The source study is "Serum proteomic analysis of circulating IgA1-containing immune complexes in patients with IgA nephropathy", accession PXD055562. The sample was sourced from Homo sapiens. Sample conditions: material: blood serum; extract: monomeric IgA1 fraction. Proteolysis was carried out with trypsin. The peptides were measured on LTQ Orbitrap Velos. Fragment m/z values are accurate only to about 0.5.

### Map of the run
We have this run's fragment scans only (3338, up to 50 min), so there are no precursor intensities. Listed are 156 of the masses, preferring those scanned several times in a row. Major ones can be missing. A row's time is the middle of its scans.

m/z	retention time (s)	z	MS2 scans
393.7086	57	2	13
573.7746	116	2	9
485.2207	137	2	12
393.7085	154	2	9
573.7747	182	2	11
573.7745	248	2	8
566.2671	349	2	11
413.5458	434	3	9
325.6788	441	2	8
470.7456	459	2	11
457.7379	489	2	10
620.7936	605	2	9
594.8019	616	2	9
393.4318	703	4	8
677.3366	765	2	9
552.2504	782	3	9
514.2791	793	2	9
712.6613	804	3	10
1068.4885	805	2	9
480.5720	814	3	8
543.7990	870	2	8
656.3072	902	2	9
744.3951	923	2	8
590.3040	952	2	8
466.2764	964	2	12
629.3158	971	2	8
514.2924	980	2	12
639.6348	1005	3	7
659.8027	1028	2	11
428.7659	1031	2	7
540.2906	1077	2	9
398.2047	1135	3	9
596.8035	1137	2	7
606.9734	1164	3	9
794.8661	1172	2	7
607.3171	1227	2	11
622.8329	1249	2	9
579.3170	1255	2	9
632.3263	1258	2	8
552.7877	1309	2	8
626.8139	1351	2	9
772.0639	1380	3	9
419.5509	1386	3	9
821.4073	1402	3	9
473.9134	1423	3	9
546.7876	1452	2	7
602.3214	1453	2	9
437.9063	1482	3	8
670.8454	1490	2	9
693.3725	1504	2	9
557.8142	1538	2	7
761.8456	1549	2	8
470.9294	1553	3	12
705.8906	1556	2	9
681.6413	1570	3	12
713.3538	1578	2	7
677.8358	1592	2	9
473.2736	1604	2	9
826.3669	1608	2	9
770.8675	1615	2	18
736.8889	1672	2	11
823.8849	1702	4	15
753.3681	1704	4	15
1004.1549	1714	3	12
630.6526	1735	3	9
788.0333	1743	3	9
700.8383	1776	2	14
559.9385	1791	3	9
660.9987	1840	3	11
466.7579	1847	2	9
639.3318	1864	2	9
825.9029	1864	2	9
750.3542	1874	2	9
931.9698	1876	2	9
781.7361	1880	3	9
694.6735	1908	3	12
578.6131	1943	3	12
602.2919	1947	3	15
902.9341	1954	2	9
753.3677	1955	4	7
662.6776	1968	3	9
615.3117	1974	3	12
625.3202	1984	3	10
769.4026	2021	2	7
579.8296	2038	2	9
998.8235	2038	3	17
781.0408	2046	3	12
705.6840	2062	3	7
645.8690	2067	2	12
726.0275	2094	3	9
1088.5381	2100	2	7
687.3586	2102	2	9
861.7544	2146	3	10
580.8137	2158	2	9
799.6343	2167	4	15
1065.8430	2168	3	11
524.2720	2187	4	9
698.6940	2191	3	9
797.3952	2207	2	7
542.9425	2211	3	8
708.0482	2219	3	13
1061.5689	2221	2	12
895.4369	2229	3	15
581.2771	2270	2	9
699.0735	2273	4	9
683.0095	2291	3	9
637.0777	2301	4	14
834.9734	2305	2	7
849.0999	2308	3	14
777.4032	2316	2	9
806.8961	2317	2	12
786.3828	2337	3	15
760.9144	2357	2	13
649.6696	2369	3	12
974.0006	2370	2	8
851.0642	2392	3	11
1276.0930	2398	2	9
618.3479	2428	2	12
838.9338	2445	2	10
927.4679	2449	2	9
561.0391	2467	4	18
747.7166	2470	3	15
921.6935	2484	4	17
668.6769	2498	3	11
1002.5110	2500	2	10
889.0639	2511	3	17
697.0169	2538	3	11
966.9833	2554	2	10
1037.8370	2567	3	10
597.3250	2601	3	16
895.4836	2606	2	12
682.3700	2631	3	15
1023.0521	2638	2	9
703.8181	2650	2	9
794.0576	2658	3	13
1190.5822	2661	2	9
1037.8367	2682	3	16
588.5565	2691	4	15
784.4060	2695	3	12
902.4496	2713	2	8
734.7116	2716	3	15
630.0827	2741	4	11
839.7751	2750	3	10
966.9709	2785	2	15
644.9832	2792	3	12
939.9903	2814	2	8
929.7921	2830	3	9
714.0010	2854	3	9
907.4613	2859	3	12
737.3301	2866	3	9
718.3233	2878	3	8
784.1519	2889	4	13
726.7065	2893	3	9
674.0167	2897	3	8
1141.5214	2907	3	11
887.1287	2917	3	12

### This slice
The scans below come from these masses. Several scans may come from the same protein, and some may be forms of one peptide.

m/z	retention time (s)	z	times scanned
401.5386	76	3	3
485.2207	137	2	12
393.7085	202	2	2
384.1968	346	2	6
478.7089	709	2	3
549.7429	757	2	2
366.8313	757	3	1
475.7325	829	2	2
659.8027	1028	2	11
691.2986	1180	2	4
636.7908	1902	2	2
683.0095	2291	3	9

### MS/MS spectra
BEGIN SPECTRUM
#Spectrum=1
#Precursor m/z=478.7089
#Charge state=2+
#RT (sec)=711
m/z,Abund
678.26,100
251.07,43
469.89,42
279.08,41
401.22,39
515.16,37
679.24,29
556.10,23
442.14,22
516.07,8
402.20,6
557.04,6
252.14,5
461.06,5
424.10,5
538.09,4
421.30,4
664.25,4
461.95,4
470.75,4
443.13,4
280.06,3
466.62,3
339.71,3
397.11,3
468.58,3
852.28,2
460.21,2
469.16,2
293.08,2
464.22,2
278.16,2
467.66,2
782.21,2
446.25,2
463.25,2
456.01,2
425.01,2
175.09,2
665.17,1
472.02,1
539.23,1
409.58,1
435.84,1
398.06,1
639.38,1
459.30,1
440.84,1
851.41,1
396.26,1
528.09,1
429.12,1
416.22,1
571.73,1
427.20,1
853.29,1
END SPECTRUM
Ion assignments: 401.22 y3 +PER; 515.16 y4 +N; 678.26 y5 +Y; 339.71 y5²⁺; 421.30 y6²⁺ +Y; 279.08 b2 +DY; 442.14 b3 +Y; 556.10 b4 +N; 424.10 b3-H2O; 538.09 b4-H2O; 251.07 a2; 469.89 prec-H2O²⁺; 402.20 y3 iso1; 425.01 b3-H2O iso1; 443.13 b3 iso1; 516.07 y4 iso1; 557.04 b4 iso1; 679.24 y5 iso1
Best candidate: DYYNPER
Estimated probability: 99%
From: Complement C4-A (C4A, P0C0L4) (or a close relative)

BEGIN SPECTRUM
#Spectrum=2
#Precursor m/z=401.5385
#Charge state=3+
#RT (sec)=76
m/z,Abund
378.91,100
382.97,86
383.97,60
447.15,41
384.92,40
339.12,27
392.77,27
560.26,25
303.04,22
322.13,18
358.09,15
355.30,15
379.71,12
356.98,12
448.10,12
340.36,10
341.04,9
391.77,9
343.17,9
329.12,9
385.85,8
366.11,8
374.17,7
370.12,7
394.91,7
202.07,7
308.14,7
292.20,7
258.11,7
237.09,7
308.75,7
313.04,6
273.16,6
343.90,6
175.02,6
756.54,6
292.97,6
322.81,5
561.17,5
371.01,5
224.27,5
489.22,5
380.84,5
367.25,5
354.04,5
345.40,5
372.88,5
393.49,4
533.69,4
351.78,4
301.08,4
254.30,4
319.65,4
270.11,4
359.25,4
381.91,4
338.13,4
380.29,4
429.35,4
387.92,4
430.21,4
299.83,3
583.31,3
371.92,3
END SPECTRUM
Ion assignments: 175.02 y1 +R; 489.22 y4 +NSL; 560.26 y5 +A; 756.54 y7 +PV; 378.91 y7²⁺; 322.13 b6²⁺; 358.09 b7²⁺ or y3-NH3; 447.15 b4 or y8²⁺; 561.17 y5 iso1
Best candidate: HGDHPVANSLR
Estimated probability: 95%
From: Complement C4-A (C4A, P0C0L4) (or a close relative)

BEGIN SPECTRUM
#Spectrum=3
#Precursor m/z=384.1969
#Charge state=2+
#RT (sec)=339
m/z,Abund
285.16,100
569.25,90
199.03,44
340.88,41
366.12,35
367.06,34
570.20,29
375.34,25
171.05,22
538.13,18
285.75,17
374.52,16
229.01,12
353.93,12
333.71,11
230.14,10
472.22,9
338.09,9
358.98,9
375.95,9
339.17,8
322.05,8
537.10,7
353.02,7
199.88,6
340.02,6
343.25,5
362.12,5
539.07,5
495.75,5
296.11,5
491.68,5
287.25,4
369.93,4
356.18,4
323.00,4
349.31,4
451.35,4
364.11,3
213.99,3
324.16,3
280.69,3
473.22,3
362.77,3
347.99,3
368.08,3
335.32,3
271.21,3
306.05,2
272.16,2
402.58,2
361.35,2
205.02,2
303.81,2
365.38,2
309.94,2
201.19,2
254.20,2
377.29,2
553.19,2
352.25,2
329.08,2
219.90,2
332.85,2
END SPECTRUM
Ion assignments: 472.22 y4; 569.25 y5 +P; 285.16 y5²⁺; 333.71 y6²⁺ +P; 199.03 b2 +TP; 296.11 b3 +P; 171.05 a2; 473.22 y4 iso1; 570.20 y5 iso1
Best candidate: TPPPCPR
Estimated probability: 95%
From: Immunoglobulin heavy constant gamma 3 (IGHG3, P01860)

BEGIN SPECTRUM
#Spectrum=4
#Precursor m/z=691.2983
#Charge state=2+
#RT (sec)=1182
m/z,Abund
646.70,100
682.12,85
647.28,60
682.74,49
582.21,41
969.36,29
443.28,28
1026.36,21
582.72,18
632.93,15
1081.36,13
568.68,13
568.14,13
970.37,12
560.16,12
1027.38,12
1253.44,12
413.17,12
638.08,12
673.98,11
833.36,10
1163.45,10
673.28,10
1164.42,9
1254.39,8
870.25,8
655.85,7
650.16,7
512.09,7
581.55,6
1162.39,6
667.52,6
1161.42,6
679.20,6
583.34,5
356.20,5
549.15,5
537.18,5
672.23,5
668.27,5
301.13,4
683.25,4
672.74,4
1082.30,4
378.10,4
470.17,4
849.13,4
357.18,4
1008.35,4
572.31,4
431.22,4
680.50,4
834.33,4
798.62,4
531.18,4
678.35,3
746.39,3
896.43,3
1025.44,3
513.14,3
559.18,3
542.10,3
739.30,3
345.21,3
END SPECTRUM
Ion assignments: 356.20 y3 +HEA; 413.17 y4 +G; 512.09 y5 +V; 746.39 y7 +CM; 833.36 y8 +S; 1081.36 y10 +TF; 1253.44 y12 +GD; 301.13 b3 +KGD; 549.15 b5 +TF; 739.30 b7 +SC; 870.25 b8 +M; 969.36 b9 +V; 1026.36 b10 +G; 1163.45 b11 +H; 582.21 b11²⁺; 646.70 b12²⁺ +E; 531.18 b5-H2O; 1008.35 b10-H2O; 682.12 prec-H2O²⁺; 513.14 y5 iso1; 834.33 y8 iso1; 970.37 b9 iso1; 1027.38 b10 iso1; 1082.30 y10 iso1; 1164.42 b11 iso1; 1254.39 y12 iso1
Best candidate: KGDTFSCMVGHEA
Estimated probability: 99%
From: Immunoglobulin heavy constant alpha 1 (IGHA1, P01876)

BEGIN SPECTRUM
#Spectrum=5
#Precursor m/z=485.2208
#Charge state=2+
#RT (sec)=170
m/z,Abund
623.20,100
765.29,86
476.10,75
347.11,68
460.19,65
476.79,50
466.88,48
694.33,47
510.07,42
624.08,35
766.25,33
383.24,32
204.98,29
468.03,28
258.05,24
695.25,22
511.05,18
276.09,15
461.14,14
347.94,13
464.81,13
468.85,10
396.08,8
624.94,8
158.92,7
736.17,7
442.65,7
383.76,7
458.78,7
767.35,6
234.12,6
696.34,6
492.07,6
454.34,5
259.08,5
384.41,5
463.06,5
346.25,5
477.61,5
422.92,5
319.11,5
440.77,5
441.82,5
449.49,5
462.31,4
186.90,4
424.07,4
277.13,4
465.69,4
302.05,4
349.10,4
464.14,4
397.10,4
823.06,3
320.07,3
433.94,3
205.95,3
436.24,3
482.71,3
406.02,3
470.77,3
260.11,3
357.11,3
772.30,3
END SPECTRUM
Ion assignments: 234.12 y2 +SK; 460.19 y4 +PE; 623.20 y5 +Y; 694.33 y6 +A; 765.29 y7 +A; 383.24 y7²⁺; 204.98 b2 +CT; 276.09 b3 +A; 347.11 b4 +A; 510.07 b5 +Y; 736.17 b7 +PE; 186.90 b2-H2O; 258.05 b3-H2O; 492.07 b5-H2O; 319.11 a4; 476.10 prec-H2O²⁺; 461.14 y4 iso1; 511.05 b5 iso1; 624.08 y5 iso1; 695.25 y6 iso1; 766.25 y7 iso1
Best candidate: CTAAYPESK
Estimated probability: 99%
From: Immunoglobulin heavy constant alpha 1 (IGHA1, P01876)

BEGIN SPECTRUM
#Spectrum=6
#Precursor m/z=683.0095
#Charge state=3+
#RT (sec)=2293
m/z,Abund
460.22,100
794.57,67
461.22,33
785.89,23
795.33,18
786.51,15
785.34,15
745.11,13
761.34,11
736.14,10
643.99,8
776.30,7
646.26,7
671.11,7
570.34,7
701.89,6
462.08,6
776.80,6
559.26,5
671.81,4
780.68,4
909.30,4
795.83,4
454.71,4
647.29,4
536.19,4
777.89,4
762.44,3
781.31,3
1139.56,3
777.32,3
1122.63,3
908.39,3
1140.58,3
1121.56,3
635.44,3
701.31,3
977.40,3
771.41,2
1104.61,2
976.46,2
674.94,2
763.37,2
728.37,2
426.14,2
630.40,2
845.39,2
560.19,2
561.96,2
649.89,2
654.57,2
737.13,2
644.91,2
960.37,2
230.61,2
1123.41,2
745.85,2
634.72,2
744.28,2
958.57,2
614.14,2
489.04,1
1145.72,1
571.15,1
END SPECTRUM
Ion assignments: 460.22 y4; 559.26 y5 +V; 646.26 y6 +S; 761.34 y7 +D; 908.39 y8 +F; 454.71 y8²⁺; 536.19 y9²⁺ +Y; 976.46 b9; 1139.56 b10 +Y; 570.34 b10²⁺; 643.99 b11²⁺ +F; 701.31 b12²⁺ +D; 745.11 b13²⁺ +S; 794.57 b14²⁺ +V; 845.39 b8-H2O; 1121.56 b10-H2O; 736.14 b13-H2O²⁺; 785.34 b14-H2O²⁺; 461.22 y4 iso1; 560.19 y5 iso1; 762.44 y7 iso1
Best candidate: ETEGPHVLLYFDSVPTSR
Estimated probability: 90%
From: Complement C4-A (C4A, P0C0L4) (or a close relative)

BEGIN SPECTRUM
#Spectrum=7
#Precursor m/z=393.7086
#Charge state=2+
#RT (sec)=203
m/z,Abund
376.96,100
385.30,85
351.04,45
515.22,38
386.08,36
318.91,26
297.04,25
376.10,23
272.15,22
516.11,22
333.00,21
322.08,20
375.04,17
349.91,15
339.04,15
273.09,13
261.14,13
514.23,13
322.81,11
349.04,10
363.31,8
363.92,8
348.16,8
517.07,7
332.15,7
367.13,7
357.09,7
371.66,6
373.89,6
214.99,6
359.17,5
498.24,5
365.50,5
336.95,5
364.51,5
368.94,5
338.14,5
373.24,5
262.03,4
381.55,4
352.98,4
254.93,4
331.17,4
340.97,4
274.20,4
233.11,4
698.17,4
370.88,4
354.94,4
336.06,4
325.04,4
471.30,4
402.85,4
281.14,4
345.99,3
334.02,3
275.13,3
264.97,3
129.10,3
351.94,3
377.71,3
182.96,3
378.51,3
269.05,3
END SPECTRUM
Ion assignments: 272.15 y2 +PR; 514.23 y4 +EL; 273.09 b3 +GSQ; 515.22 b5 +EL; 498.24 b5-NH3
Best candidate: GSQELPR
Estimated probability: 95%
From: Immunoglobulin heavy constant alpha 1 (IGHA1, P01876) (or a close relative)

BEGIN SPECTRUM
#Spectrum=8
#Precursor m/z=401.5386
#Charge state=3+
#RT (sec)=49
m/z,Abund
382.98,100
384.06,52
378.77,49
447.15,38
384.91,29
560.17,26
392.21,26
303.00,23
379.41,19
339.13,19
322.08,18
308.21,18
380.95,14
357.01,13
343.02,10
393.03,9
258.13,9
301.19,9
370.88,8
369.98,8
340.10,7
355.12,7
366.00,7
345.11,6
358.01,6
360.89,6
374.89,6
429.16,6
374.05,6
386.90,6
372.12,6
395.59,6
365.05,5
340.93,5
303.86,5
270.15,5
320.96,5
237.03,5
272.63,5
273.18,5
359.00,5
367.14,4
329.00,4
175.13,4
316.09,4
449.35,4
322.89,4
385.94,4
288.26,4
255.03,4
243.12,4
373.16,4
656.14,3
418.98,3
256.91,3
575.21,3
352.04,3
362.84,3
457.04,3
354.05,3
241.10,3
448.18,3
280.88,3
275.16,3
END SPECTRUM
Same precursor as scan 2 and at about the same time. Shared peaks include that scan's b6²⁺, y1, y5 and y7²⁺.
Ion assignments: 175.13 y1 +R; 288.26 y2 +L; 560.17 y5 +ANS; 378.77 y7²⁺ +PV; 322.08 b6²⁺; 447.15 b4 or y8²⁺
Best candidate: HGDHPVANSLR
Estimated probability: 98%
From: Complement C4-A (C4A, P0C0L4) (or a close relative)

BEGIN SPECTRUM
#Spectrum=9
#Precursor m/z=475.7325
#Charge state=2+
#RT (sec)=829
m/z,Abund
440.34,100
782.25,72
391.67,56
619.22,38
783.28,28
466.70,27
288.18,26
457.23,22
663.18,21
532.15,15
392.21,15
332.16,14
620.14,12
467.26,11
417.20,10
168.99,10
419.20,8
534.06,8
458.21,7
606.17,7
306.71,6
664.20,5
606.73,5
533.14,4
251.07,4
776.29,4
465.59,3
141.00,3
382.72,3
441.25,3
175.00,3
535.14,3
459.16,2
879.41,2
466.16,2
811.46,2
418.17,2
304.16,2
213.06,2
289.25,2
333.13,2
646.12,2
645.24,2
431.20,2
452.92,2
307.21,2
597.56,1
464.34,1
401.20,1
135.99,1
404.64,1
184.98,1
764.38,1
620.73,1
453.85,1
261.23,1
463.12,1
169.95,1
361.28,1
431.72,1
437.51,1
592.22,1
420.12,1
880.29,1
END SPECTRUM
Ion assignments: 175.00 y1 +R; 288.18 y2 +L; 417.20 y3 +E; 532.15 y4 +D; 619.22 y5 +S; 782.25 y6 +Y; 391.67 y6²⁺; 879.41 y7 +P; 440.34 y7²⁺; 168.99 b2 +AP; 332.16 b3 +Y; 419.20 b4 +S; 534.06 b5 +D; 663.18 b6 +E; 776.29 b7 +L; 141.00 a2; 304.16 a3; 466.70 prec-H2O²⁺; 418.17 y3 iso1; 420.12 b4 iso1; 533.14 y4 iso1; 535.14 b5 iso1; 620.14 y5 iso1; 664.20 b6 iso1; 783.28 y6 iso1; 880.29 y7 iso1
Best candidate: APYSDELR
Estimated probability: 99%
From: Apolipoprotein A-I (APOA1, P02647)

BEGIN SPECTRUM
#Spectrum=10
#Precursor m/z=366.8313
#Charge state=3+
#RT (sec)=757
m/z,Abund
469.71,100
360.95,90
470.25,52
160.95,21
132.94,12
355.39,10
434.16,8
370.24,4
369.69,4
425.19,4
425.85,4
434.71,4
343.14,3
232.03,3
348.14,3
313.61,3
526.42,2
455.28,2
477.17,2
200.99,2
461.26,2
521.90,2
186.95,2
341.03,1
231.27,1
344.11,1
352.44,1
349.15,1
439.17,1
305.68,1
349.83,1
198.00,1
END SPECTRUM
Ion assignments: 455.28 y4; 369.69 y6²⁺ +PW; 434.16 y7²⁺ +E; 469.71 y8²⁺ +A; 160.95 b2 +GC; 232.03 b3 +A; 425.19 y7-H2O²⁺; 343.14 b4-H2O; 132.94 a2
Best candidate: GCAEPWNHGK
Estimated probability: 99%
From: Immunoglobulin heavy constant alpha 1 (IGHA1, P01876)

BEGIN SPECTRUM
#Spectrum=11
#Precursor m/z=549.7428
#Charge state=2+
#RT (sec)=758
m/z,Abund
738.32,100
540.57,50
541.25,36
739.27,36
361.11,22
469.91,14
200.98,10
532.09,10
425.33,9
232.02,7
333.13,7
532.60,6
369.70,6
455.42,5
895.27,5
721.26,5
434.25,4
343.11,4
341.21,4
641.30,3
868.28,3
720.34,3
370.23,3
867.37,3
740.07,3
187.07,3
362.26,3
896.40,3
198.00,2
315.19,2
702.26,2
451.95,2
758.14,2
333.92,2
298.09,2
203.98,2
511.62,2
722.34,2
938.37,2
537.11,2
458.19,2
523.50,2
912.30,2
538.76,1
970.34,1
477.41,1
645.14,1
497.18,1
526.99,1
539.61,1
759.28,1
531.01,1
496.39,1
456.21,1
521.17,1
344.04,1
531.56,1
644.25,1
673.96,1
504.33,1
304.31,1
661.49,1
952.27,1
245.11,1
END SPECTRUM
The same neutral mass as scan 10, in a different charge state and at about the same time. The peaks in common include that scan's b3, y6²⁺, y7²⁺ and y8²⁺.
Ion assignments: 341.21 y3 +HGK; 641.30 y5 +WN; 738.32 y6 +P; 369.70 y6²⁺; 434.25 y7²⁺ +E; 469.91 y8²⁺ +A; 232.02 b3 +GCA; 361.11 b4 +E; 895.27 b8; 187.07 y2-NH3; 720.34 y6-H2O; 721.26 y6-NH3; 425.33 y7-H2O²⁺; 343.11 b4-H2O; 333.13 a4; 540.57 prec-H2O²⁺; 362.26 b4 iso1; 722.34 y6-NH3 iso1; 739.27 y6 iso1; 896.40 b8 iso1
Best candidate: GCAEPWNHGK
Estimated probability: 99%
From: Immunoglobulin heavy constant alpha 1 (IGHA1, P01876)

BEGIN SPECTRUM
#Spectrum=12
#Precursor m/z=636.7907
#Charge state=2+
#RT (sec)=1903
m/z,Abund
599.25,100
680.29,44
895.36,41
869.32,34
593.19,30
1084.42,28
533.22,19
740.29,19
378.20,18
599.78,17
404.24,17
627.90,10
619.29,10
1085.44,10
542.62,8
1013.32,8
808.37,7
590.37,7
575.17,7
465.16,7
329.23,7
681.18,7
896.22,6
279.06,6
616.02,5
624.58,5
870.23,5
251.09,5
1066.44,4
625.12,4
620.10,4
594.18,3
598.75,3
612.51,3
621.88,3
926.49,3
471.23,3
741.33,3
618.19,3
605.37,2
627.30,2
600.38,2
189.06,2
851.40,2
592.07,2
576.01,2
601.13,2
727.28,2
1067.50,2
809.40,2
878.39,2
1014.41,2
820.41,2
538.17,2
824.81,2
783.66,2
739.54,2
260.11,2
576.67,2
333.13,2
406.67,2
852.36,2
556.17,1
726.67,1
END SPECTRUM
Ion assignments: 189.06 y2 +LG; 260.11 y3 +A; 404.24 y5 +GS; 533.22 y6 +E; 680.29 y7 +F; 808.37 y8 +Q; 895.36 y9 +S; 279.06 b2 +DY; 378.20 b3 +V; 465.16 b4 +S; 593.19 b5 +Q; 740.29 b6 +F; 869.32 b7 +E; 926.49 b8 +G; 1013.32 b9 +S; 1084.42 b10 +A; 329.23 y4-H2O; 575.17 b5-H2O; 851.40 b7-H2O; 1066.44 b10-H2O; 251.09 a2; 627.90 prec-H2O²⁺; 576.01 b5-H2O iso1; 594.18 b5 iso1; 681.18 y7 iso1; 741.33 b6 iso1; 809.40 y8 iso1; 870.23 b7 iso1; 896.22 y9 iso1; 1014.41 b9 iso1; 1085.44 b10 iso1
Best candidate: DYVSQFEGSALG
Estimated probability: 99%
From: Apolipoprotein A-I (APOA1, P02647)

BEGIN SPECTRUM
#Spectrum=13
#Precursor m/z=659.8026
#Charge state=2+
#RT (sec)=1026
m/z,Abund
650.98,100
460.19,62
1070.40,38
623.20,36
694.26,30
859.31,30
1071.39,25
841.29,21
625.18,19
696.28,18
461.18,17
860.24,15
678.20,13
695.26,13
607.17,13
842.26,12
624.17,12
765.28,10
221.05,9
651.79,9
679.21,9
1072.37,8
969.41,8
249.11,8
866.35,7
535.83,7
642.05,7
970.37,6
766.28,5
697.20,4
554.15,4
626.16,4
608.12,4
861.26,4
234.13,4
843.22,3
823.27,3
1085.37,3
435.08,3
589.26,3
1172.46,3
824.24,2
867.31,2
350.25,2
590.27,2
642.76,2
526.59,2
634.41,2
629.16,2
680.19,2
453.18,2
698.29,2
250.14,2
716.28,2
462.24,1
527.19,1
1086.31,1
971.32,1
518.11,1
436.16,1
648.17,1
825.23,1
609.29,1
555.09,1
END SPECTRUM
Compared with scan 5, this peptide measures about 349.16 Da heavier. Recurring here: that scan's y2, y4, y5, y6 and y7. Shifted by that mass: that scan's b2 to 554.15 (b5 here), b3 to 625.18 (b6 here), b4 to 696.28 (b7 here), b5 to 859.31 (b8 here), b7 to 1085.37 (b10 here).
Ion assignments: 234.13 y2 +SK; 460.19 y4 +PE; 623.20 y5 +Y; 694.26 y6 +A; 765.28 y7 +A; 866.35 y8 +T; 969.41 y9 +C; 1070.40 y10 +T; 535.83 y10²⁺; 249.11 b2 +TF; 350.25 b3 +T; 554.15 b5 +CT; 625.18 b6 +A; 696.28 b7 +A; 859.31 b8 +Y; 1085.37 b10 +PE; 1172.46 b11 +S; 435.08 b4-H2O; 607.17 b6-H2O; 678.20 b7-H2O; 841.29 b8-H2O; 221.05 a2; 650.98 prec-H2O²⁺; 461.18 y4 iso1; 555.09 b5 iso1; 608.12 b6-H2O iso1; 624.17 y5 iso1; 626.16 b6 iso1; 695.26 y6 iso1; 697.20 b7 iso1; 766.28 y7 iso1; 842.26 b8-H2O iso1; 860.24 b8 iso1; 867.31 y8 iso1; 970.37 y9 iso1; 1071.39 y10 iso1; 1086.31 b10 iso1
Best candidate: TFTCTAAYPESK
Estimated probability: 99%
From: Immunoglobulin heavy constant alpha 1 (IGHA1, P01876)

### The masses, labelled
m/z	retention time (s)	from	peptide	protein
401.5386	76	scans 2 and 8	HGDHPVANSLR	C4A (or a close relative)
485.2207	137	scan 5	CTAAYPESK	IGHA1
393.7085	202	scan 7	GSQELPR	IGHA1 (or a close relative)
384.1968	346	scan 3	TPPPCPR	IGHG3
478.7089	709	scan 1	DYYNPER	C4A (or a close relative)
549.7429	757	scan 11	GCAEPWNHGK	IGHA1
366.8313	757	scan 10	GCAEPWNHGK	IGHA1
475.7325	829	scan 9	APYSDELR	APOA1
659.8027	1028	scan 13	TFTCTAAYPESK	IGHA1
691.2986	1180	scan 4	KGDTFSCMVGHEA	IGHA1
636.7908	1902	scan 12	DYVSQFEGSALG	APOA1
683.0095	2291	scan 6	ETEGPHVLLYFDSVPTSR	C4A (or a close relative)

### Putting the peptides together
- Scans 1, 2, 6 and 8: 3 peptides of Complement C4-A (C4A, P0C0L4). These scans cover residues 549-559, 1516-1533 and 1558-1564 of its 1744 residues. Each could also come from a close relative.
- Scans 4, 5, 7, 10, 11 and 13: 5 peptides of Immunoglobulin heavy constant alpha 1 (IGHA1, P01876). These scans cover residues 191-212, 267-273 and 307-319 of its 398 residues. 1 of the peptides could also come from a close relative.
- Scans 9 and 12: 2 peptides of Apolipoprotein A-I (APOA1, P02647). These scans cover residues 52-63 and 188-195 of its 267 residues.